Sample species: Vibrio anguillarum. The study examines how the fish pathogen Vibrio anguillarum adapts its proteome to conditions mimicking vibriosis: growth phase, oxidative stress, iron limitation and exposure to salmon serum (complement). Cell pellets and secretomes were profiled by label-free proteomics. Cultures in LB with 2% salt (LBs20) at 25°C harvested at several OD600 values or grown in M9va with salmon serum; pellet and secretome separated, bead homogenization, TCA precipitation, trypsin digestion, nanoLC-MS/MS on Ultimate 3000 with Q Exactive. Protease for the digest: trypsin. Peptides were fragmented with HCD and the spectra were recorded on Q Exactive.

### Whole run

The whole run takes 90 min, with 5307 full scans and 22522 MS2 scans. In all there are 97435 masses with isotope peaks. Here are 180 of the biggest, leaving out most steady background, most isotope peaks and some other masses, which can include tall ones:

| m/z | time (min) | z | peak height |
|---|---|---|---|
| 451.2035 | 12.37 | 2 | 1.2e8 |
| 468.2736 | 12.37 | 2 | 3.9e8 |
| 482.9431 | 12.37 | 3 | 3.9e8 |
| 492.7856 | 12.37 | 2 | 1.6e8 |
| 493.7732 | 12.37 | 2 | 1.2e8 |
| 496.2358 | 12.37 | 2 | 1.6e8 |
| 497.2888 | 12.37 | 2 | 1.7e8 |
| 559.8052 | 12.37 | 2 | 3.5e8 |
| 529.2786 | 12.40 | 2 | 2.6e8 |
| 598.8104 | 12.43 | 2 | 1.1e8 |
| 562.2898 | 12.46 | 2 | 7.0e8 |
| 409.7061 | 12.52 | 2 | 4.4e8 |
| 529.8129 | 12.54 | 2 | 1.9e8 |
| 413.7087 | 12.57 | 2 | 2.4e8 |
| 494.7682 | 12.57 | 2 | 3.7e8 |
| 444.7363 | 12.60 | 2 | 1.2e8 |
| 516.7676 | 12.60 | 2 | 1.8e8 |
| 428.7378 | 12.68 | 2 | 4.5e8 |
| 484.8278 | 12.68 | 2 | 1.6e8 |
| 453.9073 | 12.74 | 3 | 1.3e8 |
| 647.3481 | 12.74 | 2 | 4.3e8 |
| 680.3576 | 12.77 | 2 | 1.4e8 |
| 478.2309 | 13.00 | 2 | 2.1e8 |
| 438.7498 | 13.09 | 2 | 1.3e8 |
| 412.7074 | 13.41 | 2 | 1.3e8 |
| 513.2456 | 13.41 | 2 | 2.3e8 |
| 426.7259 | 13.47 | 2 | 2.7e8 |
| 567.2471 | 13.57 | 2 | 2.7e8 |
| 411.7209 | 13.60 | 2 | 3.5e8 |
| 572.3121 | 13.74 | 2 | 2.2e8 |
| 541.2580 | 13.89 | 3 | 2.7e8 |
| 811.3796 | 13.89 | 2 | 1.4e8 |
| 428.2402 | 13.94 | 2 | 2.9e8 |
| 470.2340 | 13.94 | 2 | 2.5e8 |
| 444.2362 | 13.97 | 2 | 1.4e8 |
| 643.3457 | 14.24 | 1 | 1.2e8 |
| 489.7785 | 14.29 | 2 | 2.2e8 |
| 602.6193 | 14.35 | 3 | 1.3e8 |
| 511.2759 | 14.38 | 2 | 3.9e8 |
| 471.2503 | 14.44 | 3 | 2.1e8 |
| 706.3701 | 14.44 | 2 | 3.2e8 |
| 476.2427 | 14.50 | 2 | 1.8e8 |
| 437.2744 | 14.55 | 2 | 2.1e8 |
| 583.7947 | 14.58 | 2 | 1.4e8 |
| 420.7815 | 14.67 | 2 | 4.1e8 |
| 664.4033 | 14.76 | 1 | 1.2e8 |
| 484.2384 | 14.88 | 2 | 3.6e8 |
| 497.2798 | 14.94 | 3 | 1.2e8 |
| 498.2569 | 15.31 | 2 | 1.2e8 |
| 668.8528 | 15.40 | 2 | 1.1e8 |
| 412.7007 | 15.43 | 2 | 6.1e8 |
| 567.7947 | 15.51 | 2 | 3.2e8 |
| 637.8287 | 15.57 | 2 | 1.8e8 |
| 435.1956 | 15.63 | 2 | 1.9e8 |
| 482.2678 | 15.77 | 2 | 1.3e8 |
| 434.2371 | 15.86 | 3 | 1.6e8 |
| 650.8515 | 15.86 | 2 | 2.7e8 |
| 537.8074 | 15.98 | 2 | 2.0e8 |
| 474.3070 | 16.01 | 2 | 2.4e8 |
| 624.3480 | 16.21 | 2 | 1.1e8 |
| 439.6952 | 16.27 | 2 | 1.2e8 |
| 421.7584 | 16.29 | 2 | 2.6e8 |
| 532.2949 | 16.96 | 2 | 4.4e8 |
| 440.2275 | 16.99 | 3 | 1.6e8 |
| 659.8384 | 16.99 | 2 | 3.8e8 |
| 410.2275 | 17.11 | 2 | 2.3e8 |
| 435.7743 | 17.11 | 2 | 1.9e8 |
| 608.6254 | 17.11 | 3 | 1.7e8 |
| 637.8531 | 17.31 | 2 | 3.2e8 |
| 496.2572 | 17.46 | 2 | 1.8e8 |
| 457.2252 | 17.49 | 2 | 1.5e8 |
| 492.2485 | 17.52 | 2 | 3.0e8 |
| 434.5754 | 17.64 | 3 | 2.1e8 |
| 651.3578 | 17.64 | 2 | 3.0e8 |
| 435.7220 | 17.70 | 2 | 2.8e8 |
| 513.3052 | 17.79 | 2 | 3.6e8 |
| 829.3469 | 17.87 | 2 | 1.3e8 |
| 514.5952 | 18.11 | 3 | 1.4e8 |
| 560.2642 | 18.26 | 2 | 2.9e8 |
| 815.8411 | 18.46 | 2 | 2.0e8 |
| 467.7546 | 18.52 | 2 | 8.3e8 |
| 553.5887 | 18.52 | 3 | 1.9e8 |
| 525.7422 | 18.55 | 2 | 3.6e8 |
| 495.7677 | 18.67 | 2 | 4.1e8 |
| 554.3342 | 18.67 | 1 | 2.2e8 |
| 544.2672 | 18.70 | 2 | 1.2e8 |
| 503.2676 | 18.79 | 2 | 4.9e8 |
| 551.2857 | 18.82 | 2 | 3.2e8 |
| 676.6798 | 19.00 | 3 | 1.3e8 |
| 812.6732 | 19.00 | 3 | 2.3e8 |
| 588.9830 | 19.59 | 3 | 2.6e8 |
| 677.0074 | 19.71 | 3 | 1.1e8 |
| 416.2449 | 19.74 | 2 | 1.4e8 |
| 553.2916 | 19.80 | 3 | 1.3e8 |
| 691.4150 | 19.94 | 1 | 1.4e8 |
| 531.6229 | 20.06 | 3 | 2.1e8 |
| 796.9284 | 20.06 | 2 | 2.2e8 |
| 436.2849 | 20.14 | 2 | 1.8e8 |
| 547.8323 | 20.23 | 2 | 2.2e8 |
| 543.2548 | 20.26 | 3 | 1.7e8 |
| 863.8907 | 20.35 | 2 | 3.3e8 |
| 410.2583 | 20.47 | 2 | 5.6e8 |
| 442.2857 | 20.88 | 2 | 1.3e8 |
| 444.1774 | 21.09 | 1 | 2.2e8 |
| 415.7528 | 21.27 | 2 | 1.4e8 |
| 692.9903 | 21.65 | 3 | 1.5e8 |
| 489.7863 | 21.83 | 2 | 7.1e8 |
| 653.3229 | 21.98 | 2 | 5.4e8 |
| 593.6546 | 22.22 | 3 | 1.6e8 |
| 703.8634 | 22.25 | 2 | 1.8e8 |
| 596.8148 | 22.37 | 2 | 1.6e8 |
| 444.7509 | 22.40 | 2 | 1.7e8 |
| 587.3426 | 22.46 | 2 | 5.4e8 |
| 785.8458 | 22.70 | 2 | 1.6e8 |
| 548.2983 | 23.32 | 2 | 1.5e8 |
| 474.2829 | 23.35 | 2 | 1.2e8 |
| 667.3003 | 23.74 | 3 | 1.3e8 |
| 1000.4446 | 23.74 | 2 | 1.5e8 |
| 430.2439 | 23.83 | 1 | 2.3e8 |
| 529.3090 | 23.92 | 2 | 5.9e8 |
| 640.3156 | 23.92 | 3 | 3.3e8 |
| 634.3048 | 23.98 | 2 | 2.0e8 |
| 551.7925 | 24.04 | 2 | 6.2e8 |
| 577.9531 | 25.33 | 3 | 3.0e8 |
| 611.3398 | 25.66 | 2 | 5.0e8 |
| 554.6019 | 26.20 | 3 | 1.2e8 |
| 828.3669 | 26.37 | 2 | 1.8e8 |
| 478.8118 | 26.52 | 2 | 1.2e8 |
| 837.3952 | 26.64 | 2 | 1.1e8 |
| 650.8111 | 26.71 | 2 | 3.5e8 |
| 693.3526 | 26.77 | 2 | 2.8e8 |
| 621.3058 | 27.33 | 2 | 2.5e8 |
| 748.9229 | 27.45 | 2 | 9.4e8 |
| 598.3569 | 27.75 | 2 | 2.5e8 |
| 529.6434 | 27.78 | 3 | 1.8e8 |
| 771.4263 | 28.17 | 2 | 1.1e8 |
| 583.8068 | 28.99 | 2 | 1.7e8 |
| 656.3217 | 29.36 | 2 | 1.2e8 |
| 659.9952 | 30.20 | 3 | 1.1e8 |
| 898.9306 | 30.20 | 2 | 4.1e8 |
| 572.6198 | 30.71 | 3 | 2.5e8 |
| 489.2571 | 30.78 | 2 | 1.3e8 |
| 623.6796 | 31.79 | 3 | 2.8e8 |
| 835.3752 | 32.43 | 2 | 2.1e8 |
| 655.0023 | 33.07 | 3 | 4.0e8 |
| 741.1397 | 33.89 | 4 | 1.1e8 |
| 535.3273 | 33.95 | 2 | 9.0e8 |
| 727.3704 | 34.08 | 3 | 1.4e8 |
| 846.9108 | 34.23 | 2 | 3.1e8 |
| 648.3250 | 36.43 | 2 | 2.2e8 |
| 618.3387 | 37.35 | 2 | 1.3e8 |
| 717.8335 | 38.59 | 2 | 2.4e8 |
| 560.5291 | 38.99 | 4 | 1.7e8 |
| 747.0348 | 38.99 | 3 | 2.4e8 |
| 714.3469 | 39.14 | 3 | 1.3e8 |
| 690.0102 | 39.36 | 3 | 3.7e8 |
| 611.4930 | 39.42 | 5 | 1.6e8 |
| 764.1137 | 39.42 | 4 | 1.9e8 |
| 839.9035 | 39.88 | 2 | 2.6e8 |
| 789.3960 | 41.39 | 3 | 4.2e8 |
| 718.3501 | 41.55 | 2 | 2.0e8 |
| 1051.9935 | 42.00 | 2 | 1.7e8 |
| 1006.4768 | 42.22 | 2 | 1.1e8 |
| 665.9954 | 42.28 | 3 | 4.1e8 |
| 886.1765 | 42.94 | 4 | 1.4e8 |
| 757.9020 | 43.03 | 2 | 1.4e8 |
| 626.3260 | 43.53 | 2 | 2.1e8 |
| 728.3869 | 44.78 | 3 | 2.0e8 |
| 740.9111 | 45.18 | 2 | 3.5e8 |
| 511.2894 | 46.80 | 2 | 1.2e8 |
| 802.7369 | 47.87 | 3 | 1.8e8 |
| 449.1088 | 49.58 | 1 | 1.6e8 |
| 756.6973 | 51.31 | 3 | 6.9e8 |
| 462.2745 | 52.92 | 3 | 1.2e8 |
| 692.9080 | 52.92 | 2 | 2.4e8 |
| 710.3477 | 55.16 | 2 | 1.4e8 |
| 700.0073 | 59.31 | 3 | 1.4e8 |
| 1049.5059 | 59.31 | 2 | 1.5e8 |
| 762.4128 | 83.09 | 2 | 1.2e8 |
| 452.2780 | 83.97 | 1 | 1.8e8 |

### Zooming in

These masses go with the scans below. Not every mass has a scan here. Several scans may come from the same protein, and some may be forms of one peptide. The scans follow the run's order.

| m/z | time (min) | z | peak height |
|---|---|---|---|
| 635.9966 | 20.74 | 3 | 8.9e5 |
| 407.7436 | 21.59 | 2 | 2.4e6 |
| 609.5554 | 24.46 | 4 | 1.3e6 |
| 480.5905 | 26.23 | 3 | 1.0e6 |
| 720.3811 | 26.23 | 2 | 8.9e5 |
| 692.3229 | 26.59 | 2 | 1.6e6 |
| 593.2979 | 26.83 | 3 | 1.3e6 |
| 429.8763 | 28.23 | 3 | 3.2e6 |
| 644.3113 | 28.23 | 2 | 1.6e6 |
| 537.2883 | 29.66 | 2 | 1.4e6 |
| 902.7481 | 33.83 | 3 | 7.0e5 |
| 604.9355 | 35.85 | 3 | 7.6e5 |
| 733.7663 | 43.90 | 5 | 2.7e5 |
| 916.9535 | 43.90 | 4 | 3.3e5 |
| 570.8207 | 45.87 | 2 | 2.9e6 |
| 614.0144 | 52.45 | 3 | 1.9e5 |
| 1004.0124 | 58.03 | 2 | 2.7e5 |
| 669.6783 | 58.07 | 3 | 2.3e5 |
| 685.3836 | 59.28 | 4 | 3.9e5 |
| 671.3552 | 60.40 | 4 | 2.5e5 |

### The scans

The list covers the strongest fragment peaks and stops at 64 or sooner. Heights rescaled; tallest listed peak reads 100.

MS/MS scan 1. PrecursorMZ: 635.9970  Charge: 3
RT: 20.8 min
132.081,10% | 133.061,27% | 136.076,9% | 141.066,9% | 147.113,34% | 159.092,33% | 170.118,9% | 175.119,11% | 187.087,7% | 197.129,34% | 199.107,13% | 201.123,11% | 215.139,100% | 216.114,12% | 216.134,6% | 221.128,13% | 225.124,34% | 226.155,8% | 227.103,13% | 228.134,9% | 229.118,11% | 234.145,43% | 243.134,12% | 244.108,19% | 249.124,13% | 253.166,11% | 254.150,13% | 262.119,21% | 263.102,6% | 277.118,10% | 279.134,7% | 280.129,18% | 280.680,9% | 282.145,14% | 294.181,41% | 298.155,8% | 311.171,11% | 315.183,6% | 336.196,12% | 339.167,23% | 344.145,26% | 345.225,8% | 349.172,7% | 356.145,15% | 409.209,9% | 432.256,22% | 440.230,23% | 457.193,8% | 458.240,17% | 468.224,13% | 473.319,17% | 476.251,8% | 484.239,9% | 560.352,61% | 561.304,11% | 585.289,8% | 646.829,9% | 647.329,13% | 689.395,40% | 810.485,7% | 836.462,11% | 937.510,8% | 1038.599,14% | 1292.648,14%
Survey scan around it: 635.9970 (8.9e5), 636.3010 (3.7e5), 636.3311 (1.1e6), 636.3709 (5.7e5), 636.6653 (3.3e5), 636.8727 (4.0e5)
Annotation:
147.113  y1
473.319  y4
560.352  y5
280.680  y5++
689.395  y6
836.462  y7
937.510  y8
1292.648  y11
646.829  y11++
243.134  b2
336.196  y6-H2O++
225.124  b2-H2O
282.145  b3-H2O
468.224  b4-H2O
215.139  a2
356.145  internal-PEE
457.193  internal-PEET
484.239  internal-KPEE
159.092  imm. W
647.329  y11++ isotope
Candidate peptides:
  ELGWKPEETFESGIRK - very strong
Source protein: dTDP-glucose 4,6-dehydratase (rfbB, A0AAW4ARK3)

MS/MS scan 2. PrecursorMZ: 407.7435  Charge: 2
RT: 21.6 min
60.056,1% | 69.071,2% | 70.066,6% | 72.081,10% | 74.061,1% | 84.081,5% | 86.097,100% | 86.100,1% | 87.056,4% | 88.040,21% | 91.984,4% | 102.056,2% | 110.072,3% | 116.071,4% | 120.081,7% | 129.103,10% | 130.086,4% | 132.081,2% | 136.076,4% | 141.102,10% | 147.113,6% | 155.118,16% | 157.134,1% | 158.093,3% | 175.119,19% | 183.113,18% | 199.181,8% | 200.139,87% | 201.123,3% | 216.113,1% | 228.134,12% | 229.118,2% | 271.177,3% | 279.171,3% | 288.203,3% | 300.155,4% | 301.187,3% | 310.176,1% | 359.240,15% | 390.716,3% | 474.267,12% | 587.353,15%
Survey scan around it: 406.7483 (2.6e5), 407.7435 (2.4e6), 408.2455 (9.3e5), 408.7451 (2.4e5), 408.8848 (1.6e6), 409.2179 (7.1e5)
Annotation:
175.119  y1
288.203  y2
359.240  y3
474.267  y4
587.353  y5
228.134  b2
158.093  y1-NH3
271.177  y2-NH3
87.056  a1
200.139  a2
201.123  internal-ID-CO
229.118  internal-ID
300.155  internal-IDA
86.097  imm. L/I
88.040  imm. D
Candidate peptides:
  NIIDAIR - strong
Source protein: Adenylosuccinate lyase (purB, A0A191W366)

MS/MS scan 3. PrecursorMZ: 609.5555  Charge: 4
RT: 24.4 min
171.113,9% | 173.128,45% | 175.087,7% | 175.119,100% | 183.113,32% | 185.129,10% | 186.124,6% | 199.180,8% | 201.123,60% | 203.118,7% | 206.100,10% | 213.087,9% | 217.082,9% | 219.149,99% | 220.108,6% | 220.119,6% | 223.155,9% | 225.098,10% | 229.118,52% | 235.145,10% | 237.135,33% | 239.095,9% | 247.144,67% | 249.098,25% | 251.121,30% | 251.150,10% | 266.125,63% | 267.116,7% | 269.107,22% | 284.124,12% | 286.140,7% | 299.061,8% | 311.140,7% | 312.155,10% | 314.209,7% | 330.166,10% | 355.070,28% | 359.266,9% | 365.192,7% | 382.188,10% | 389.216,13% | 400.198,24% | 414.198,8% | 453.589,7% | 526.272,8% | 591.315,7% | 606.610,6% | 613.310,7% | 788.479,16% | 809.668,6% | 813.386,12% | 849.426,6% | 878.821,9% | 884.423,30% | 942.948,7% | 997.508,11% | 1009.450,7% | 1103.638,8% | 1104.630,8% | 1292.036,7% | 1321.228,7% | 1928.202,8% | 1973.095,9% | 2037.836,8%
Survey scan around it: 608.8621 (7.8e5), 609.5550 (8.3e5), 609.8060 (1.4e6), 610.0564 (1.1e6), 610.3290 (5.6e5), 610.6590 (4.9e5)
Annotation:
175.119  y1
389.216  y3
526.272  y4
613.310  y5
813.386  y7
884.423  y8
997.508  y9
247.144  b2
219.149  a2
284.124  internal-PDA
365.192  internal-VHQ
400.198  internal-YVH
Candidate peptides:
  VFYVHQPDAIMHLAAESHVDR - strong
Source protein: dTDP-glucose 4,6-dehydratase (rfbB, A0AAW4ARK3)

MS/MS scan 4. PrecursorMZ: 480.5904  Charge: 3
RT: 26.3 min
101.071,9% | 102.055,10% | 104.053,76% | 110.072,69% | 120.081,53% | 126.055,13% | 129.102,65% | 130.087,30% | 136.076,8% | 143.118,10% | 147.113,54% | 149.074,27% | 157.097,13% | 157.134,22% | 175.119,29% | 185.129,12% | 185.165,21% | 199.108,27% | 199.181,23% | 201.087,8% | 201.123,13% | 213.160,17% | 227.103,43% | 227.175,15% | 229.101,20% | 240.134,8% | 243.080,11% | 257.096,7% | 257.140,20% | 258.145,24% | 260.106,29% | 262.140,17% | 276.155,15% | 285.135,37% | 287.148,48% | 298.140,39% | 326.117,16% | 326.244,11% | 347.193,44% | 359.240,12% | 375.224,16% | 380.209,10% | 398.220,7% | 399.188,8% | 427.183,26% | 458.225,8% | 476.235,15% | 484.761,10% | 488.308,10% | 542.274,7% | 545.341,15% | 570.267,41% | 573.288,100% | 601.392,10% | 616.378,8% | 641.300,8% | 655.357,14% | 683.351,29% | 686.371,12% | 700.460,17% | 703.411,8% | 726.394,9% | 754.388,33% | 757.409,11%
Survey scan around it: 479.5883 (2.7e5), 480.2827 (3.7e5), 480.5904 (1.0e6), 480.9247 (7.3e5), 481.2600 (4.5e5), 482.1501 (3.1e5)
Annotation:
147.113  y1
276.155  y2
347.193  y3
476.235  y4
573.288  y5
287.148  y5++
686.371  y6
757.409  y7
285.135  b2
398.220  b3
570.267  b5
683.351  b6
754.388  b7
129.102  y1-H2O
130.087  y1-NH3
258.145  y2-H2O
458.225  y4-H2O
380.209  b3-H2O
257.140  a2
542.274  a5
655.357  a6
726.394  a7
157.134  internal-LA-CO
185.129  internal-LA
199.108  internal-PE-CO
201.087  internal-EA
227.103  internal-PE
298.140  internal-PEA
427.183  internal-PEAE
102.055  imm. E
110.072  imm. H
120.081  imm. F
Candidate peptides:
  HFIDGLALPEAEK - very strong
Source protein: Adenylosuccinate lyase (purB, A0A191W366)

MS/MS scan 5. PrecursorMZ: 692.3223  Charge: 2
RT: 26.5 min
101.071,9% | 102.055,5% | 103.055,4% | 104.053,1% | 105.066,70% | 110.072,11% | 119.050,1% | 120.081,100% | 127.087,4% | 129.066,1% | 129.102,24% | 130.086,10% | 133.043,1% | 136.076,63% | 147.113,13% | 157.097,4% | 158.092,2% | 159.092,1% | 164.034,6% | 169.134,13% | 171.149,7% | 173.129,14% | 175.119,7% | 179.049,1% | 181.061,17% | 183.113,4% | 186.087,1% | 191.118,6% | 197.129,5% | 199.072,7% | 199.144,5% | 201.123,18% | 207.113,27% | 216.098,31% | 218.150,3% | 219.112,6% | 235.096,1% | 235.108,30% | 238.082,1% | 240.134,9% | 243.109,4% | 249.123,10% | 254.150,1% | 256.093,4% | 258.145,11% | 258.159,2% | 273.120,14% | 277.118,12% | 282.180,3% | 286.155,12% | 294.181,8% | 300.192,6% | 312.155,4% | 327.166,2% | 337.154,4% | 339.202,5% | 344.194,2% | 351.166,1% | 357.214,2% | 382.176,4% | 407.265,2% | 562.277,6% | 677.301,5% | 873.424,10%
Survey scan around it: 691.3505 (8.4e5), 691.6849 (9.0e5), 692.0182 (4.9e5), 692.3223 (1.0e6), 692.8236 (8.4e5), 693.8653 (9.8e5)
Annotation:
175.119  y1
562.277  y4
677.301  y5
873.424  y7
235.108  b2
382.176  b3
158.092  y1-NH3
207.113  a2
312.155  internal-PVD
102.055  imm. E
120.081  imm. F
133.043  imm. C(cam)
136.076  imm. Y
Candidate peptides:
  YAFEPVDIC(cam)NR - moderate
Source protein: dTDP-glucose 4,6-dehydratase (rfbB, A0AAW4ARK3), if the peptide is right

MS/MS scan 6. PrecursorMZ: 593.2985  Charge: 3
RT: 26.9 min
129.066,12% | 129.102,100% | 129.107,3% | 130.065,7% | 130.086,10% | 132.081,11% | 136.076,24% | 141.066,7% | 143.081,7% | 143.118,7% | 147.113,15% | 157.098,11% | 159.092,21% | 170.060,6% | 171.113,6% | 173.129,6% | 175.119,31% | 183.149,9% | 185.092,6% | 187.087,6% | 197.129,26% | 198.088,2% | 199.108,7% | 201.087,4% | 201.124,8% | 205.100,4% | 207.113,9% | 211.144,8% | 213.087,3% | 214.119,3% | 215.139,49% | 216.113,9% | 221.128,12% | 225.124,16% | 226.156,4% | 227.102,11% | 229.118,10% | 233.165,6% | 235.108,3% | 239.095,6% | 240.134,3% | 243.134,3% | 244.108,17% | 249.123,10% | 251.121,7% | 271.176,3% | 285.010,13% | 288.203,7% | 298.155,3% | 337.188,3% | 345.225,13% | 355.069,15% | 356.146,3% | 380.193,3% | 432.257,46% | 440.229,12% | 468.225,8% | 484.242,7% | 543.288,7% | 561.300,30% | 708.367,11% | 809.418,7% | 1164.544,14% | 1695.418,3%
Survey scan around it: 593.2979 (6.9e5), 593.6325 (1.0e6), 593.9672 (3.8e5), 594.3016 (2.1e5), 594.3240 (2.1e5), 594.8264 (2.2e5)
Relative to scan 1, the neutral mass is about 128.10 Da lighter. Shared peaks include scan 1's b2. Moved by the same mass: scan 1's y4 to 345.225 (y3 here), y5 to 432.257 (y4 here), y6 to 561.300 (y5 here), y7 to 708.367 (y6 here), y8 to 809.418 (y7 here).
Annotation:
175.119  y1
288.203  y2
345.225  y3
432.257  y4
561.300  y5
708.367  y6
809.418  y7
1164.544  y10
243.134  b2
271.176  y2-NH3
543.288  y5-H2O
225.124  b2-H2O
468.225  b4-H2O
215.139  a2
356.146  internal-PEE
484.242  internal-KPEE
159.092  imm. W
Candidate peptides:
  ELGWKPEETFESGIR - very strong
Source protein: dTDP-glucose 4,6-dehydratase (rfbB, A0AAW4ARK3)

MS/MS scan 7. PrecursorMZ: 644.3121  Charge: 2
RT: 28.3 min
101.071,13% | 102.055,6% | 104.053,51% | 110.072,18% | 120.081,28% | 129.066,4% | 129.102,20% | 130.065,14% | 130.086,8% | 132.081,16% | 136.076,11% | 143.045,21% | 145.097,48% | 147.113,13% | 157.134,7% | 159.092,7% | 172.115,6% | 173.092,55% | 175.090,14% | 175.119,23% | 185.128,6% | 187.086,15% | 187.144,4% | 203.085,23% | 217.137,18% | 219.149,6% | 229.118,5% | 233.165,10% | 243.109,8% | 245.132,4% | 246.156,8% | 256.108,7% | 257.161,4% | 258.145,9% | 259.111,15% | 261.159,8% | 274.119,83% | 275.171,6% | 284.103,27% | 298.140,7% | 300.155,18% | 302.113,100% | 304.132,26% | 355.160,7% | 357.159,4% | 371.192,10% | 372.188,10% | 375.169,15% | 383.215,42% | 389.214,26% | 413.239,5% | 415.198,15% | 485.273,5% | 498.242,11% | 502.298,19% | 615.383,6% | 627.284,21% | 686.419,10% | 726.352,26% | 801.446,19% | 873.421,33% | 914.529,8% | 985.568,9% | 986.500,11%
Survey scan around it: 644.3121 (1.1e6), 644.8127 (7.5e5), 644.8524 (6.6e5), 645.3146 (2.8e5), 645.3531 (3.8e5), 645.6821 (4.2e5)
Annotation:
175.119  y1
246.156  y2
383.215  y3
498.242  y4
627.284  y5
726.352  y6
873.421  y7
986.500  y8
302.113  b2
415.198  b3
284.103  b2-H2O
274.119  a2
229.118  internal-VE
233.165  internal-LF-CO
261.159  internal-LF
102.055  imm. E
110.072  imm. H
120.081  imm. F
159.092  imm. W
Candidate peptides:
  DWLFVEDHAR - very strong
Source protein: dTDP-glucose 4,6-dehydratase (rfbB, A0AAW4ARK3)
Likely co-fragmented peptide: TAMAIDAIINQK (2+, m/z 644.85): y1 147.113, b2 173.092, y2 275.171, b3 304.132, b4 375.169, y3 389.214, y4 502.298, y5 615.383, y6 686.419, y7 801.446, y8 914.529, y9 985.568

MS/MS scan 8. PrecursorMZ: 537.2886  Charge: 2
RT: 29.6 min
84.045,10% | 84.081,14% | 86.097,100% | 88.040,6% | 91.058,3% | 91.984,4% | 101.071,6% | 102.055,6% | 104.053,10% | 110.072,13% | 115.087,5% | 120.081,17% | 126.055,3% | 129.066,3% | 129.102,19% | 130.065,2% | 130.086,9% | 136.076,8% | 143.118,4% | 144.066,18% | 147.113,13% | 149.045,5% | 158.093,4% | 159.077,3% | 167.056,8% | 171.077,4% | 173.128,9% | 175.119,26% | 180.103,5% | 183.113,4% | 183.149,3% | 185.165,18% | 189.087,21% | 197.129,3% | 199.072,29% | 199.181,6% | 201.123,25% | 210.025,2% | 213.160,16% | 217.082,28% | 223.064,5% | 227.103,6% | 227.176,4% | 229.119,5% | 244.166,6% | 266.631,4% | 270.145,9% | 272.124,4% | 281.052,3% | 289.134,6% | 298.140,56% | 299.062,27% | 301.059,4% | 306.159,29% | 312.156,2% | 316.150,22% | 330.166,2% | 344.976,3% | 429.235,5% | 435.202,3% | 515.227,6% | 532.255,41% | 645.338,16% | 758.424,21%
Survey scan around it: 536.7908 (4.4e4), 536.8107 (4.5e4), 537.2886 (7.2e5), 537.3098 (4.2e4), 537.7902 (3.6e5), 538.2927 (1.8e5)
Annotation:
175.119  y1
306.159  y2
435.202  y3
532.255  y4
266.631  y4++
645.338  y5
758.424  y6
217.082  b2
316.150  b3
429.235  b4
158.093  y1-NH3
289.134  y2-NH3
515.227  y4-NH3
199.072  b2-H2O
298.140  b3-H2O
88.040  a1
189.087  a2
173.128  internal-TV-CO
183.113  internal-TV-H2O
185.165  internal-VL-CO
199.181  internal-LL-CO
201.123  internal-TV
213.160  internal-VL
227.103  internal-PE
227.176  internal-LL
84.045  imm. E-H2O
86.097  imm. L/I
102.055  imm. E
104.053  imm. M
Candidate peptides:
  DTVLLPEMR - very strong
Source protein: Adenylosuccinate lyase (purB, A0A191W366)

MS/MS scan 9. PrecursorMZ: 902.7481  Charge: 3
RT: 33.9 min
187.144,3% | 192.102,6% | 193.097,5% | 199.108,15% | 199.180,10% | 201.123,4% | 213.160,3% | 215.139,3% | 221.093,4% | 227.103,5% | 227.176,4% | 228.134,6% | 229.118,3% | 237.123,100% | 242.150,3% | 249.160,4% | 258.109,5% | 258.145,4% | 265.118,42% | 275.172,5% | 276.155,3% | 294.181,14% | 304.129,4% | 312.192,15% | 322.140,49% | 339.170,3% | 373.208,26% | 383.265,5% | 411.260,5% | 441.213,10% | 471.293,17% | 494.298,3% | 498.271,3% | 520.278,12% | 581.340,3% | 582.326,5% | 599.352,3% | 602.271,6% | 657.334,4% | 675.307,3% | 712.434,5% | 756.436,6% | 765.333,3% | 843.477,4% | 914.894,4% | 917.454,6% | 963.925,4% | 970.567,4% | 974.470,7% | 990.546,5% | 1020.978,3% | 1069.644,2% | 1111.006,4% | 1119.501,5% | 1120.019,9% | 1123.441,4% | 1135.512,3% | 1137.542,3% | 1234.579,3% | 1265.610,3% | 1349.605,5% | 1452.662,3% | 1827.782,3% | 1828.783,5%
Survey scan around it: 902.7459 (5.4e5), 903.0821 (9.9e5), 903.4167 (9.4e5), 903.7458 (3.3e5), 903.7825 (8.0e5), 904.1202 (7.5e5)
Annotation:
276.155  y2
373.208  y3
520.278  y4
657.334  y5
917.454  y7
974.470  y8
1137.542  y9
1452.662  y12
1827.782  y15
963.925  y16++
265.118  b2
322.140  b3
258.145  y2-H2O
1111.006  y19-NH3++
304.129  b3-H2O
237.123  a2
187.144  internal-TI-CO
193.097  internal-YG-CO
199.108  internal-PT
201.123  internal-VT
213.160  internal-IV
215.139  internal-TI
221.093  internal-YG
227.103  internal-PE
294.181  internal-PTI-H2O
312.192  internal-PTI
411.260  internal-PTIV
1828.783  y15 isotope
Candidate peptides:
  TYGFPTIVTNC(cam)SNNYGPYHFPEK - very strong
Source protein: dTDP-glucose 4,6-dehydratase (rfbB, A0AAW4ARK3)

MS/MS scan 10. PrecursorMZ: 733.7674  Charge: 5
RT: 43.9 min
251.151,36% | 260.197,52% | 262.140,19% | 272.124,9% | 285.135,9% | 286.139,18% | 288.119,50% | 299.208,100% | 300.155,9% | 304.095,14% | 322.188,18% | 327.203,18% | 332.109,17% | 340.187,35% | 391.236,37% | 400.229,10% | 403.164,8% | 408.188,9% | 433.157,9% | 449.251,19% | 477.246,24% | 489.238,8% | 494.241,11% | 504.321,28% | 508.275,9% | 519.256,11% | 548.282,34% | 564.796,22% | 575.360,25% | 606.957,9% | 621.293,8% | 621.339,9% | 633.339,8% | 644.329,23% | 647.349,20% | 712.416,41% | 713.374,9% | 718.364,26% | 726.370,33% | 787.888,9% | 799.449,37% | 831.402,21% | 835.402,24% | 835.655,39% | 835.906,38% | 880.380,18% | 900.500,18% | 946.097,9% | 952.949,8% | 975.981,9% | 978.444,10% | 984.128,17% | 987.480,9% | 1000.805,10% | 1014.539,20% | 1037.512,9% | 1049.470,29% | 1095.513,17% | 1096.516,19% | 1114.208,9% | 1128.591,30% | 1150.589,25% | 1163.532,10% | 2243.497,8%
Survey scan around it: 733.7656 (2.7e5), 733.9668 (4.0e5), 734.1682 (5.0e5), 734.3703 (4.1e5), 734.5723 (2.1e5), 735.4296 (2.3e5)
Annotation:
260.197  y2
391.236  y3
504.321  y4
575.360  y5
712.416  y6
799.449  y7
400.229  y7++
900.500  y8
1014.539  y9
1128.591  y10
564.796  y10++
621.339  y11++
952.949  y17++
327.203  b4
987.480  b18-H2O++
299.208  a4
322.188  internal-LHA
332.109  internal-SED
340.187  internal-PEL
433.157  internal-TSED
477.246  internal-PELH
548.282  internal-PELHA
647.349  internal-PELHAV
Candidate peptides:
  VAGVPELHAVNEFIHFAC(cam)TSEDINNTSHALMLK - strong
Source protein: Adenylosuccinate lyase (purB, A0A191W366)

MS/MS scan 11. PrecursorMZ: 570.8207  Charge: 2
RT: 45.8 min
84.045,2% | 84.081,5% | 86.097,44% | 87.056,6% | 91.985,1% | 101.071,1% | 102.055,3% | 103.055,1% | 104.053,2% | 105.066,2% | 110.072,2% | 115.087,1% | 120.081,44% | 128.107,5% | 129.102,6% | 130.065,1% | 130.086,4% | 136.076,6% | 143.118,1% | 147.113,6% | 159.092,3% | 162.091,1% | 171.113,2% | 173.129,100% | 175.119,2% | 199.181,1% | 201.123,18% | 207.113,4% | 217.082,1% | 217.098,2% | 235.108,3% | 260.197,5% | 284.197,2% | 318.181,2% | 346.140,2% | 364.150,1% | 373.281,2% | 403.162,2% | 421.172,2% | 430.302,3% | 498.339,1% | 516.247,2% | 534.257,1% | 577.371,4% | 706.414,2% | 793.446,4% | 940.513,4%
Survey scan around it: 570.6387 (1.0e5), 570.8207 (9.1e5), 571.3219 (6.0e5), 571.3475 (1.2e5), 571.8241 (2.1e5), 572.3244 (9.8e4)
Annotation:
147.113  y1
260.197  y2
373.281  y3
430.302  y4
577.371  y5
706.414  y6
793.446  y7
940.513  y8
201.123  b2
129.102  y1-H2O
130.086  y1-NH3
173.129  a2
143.118  internal-GL-CO
171.113  internal-GL
207.113  internal-FS-CO
217.082  internal-SE
217.098  internal-FS-H2O
235.108  internal-FS
284.197  internal-GLL
318.181  internal-FGL
346.140  internal-FSE-H2O
364.150  internal-FSE
421.172  internal-SEFG
84.045  imm. E-H2O
84.081  imm. K-NH3
86.097  imm. L/I
102.055  imm. E
120.081  imm. F
Candidate peptides:
  SIFSEFGLLK - very strong
Source protein: Adenylosuccinate lyase (purB, A0A191W366)

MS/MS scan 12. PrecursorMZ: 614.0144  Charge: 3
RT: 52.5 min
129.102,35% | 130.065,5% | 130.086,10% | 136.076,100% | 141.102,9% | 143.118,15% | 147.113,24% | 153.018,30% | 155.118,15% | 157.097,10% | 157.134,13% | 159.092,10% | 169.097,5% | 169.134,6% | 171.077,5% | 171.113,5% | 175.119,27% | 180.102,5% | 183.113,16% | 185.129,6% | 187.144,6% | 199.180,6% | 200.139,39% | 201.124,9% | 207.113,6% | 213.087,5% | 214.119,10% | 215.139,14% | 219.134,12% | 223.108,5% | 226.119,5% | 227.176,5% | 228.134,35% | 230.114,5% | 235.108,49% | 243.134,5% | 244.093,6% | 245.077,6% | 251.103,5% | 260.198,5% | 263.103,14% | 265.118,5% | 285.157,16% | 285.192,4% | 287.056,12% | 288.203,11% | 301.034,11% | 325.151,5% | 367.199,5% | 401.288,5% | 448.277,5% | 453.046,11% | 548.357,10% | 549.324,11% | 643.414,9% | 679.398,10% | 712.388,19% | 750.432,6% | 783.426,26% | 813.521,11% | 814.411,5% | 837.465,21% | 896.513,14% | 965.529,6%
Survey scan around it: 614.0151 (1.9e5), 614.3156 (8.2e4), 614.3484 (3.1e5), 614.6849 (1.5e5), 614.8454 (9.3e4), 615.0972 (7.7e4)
Annotation:
147.113  y1
260.198  y2
448.277  y4
549.324  y5
712.388  y6
783.426  y7
896.513  y8
228.134  b2
285.157  b3
129.102  y1-H2O
130.086  y1-NH3
367.199  b4-NH3
814.411  b9-NH3
200.139  a2
214.119  internal-GVG
136.076  imm. Y
Candidate peptides:
  NLGVGVGYAIIAYTSTLK - very strong
Source protein: Adenylosuccinate lyase (purB, A0A191W366)

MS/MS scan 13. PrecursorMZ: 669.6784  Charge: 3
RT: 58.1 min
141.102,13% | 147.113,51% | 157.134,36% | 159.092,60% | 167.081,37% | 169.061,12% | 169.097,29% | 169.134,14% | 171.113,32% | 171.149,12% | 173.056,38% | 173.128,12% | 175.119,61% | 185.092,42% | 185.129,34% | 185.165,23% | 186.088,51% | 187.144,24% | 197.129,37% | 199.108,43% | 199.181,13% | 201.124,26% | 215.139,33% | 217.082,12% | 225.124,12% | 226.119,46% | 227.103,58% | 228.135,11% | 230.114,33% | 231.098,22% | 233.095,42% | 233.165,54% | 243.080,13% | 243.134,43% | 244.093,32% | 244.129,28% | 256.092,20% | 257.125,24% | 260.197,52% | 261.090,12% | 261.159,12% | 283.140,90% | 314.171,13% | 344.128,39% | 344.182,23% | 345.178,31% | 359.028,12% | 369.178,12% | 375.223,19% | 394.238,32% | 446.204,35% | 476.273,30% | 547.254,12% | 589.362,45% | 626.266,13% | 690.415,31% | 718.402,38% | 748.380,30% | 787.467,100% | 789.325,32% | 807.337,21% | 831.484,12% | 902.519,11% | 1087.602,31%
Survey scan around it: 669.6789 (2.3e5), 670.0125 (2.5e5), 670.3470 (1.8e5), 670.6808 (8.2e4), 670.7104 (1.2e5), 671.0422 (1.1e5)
Annotation:
260.197  y2
375.223  y3
476.273  y4
589.362  y5
718.402  y6
831.484  y7
902.519  y8
1087.602  y10
261.090  b2
807.337  b7
243.080  b2-H2O
344.128  b3-H2O
626.266  b6-H2O
789.325  b7-H2O
233.095  a2
257.125  internal-GQA
283.140  internal-PAN
314.171  internal-AIE
344.182  internal-ELT
345.178  internal-TDK
446.204  internal-PANY
Candidate peptides:
  EMTPANYIGQAIELTDKL - very strong
Source protein: Adenylosuccinate lyase (purB, A0A191W366)

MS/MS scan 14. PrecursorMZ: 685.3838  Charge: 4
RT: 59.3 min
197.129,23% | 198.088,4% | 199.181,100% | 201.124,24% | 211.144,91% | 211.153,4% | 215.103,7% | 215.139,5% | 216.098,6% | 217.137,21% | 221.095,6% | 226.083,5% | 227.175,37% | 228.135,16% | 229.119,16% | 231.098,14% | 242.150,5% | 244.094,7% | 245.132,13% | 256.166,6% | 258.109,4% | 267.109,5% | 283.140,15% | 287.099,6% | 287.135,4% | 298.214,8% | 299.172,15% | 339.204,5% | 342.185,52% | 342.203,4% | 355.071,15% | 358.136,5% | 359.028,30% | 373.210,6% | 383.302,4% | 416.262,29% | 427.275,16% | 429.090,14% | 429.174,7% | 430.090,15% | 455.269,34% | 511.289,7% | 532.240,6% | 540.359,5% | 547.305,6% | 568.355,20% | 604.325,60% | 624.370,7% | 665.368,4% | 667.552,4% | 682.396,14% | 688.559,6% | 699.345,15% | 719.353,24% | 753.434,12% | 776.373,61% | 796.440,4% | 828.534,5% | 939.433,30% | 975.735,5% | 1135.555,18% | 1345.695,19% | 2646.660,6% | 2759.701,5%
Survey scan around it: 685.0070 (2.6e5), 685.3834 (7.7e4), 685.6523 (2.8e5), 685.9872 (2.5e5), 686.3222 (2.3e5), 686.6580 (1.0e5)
Annotation:
416.262  y3
547.305  y4
604.325  y5
719.353  y6
776.373  y7
939.433  y8
1135.555  y10
1345.695  y12
227.175  b2
568.355  b5
199.181  a2
540.359  a5
342.185  internal-PLM
342.203  internal-ILN(deam)
455.269  internal-IPLM
532.240  internal-PVYGD
Candidate peptides:
  LIPLMILN(deam)ALDGKPLPVYGDGMQIR - weak
  LIPLMILNALDGKPLPVYGDGMQIR isolated at M+1 - very weak
Source protein: dTDP-glucose 4,6-dehydratase (rfbB, A0AAW4ARK3)

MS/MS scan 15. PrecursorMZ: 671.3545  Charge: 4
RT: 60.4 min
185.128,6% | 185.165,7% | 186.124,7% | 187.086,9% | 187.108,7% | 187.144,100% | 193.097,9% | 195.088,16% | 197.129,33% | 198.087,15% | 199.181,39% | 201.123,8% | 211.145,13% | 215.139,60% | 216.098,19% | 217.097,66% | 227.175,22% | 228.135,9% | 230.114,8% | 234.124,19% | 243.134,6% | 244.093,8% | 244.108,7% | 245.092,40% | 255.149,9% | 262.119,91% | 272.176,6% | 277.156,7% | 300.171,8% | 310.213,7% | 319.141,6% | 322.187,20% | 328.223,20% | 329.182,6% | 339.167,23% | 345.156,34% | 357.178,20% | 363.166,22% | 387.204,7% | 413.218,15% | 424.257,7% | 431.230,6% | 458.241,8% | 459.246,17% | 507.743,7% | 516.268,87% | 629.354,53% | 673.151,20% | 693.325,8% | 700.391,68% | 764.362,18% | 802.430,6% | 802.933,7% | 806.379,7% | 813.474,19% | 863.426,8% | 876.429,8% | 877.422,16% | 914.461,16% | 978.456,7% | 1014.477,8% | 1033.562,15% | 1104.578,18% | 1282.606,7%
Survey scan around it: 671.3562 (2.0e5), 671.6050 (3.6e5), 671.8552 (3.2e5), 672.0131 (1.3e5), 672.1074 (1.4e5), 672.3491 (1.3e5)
Annotation:
322.187  y2
459.246  y3
516.268  y4
629.354  y5
700.391  y6
813.474  y7
1033.562  y9
802.430  y13++
262.119  b2
363.166  b3
244.108  b2-H2O
245.092  b2-NH3
345.156  b3-H2O
458.241  b4-H2O
234.124  a2
310.213  internal-TIL-H2O
328.223  internal-TIL
329.182  internal-NTI
802.933  y13++ isotope
Candidate peptides:
  FNTILIDFDRDIWGYIALGHFR - strong
Source protein: Adenylosuccinate lyase (purB, A0A191W366)
Likely co-fragmented peptide: ELNIQDPLLDVAM(ox)ELER (3+, m/z 672.01): b2 243.134, b3 357.178, y5 693.325, y6 764.362, y7 863.426, y8 978.456

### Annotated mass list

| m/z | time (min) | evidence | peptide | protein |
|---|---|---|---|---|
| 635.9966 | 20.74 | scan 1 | ELGWKPEETFESGIRK | rfbB |
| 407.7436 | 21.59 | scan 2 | NIIDAIR | purB |
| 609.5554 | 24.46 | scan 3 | VFYVHQPDAIMHLAAESHVDR | rfbB |
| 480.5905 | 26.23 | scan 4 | HFIDGLALPEAEK | purB |
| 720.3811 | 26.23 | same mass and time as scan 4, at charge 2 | HFIDGLALPEAEK | purB |
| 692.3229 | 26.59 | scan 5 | YAFEPVDIC(cam)NR (uncertain) | rfbB, if the peptide is right |
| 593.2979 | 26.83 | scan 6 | ELGWKPEETFESGIR | rfbB |
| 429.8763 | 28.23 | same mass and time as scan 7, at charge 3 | DWLFVEDHAR | rfbB |
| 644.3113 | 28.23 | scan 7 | DWLFVEDHAR | rfbB |
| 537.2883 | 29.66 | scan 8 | DTVLLPEMR | purB |
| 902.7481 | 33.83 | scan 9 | TYGFPTIVTNC(cam)SNNYGPYHFPEK | rfbB |
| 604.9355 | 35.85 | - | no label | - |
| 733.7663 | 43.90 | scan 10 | VAGVPELHAVNEFIHFAC(cam)TSEDINNTSHALMLK | purB |
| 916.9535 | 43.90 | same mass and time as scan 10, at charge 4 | VAGVPELHAVNEFIHFAC(cam)TSEDINNTSHALMLK | purB |
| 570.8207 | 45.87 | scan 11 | SIFSEFGLLK | purB |
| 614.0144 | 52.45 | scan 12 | NLGVGVGYAIIAYTSTLK | purB |
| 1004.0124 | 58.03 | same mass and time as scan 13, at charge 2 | EMTPANYIGQAIELTDKL | purB |
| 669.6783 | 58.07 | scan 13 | EMTPANYIGQAIELTDKL | purB |
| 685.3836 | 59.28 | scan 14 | LIPLMILN(deam)ALDGKPLPVYGDGMQIR (uncertain) | rfbB |
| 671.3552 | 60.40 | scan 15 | FNTILIDFDRDIWGYIALGHFR | purB |

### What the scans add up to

- Scans 1, 3, 6, 7, 9 and 14: 6 peptides of dTDP-glucose 4,6-dehydratase (rfbB, A0AAW4ARK3). These scans cover residues 68-88, 176-233 and 310-325 of its 354 residues. Scan 5 may belong here too.
- Scans 2, 4, 8, 10, 11, 12, 13 and 15: 8 peptides of Adenylosuccinate lyase (purB, A0A191W366). These scans cover residues 25-34, 104-136, 140-155, 265-286, 346-363, 422-434 and 439-456 of its 456 residues.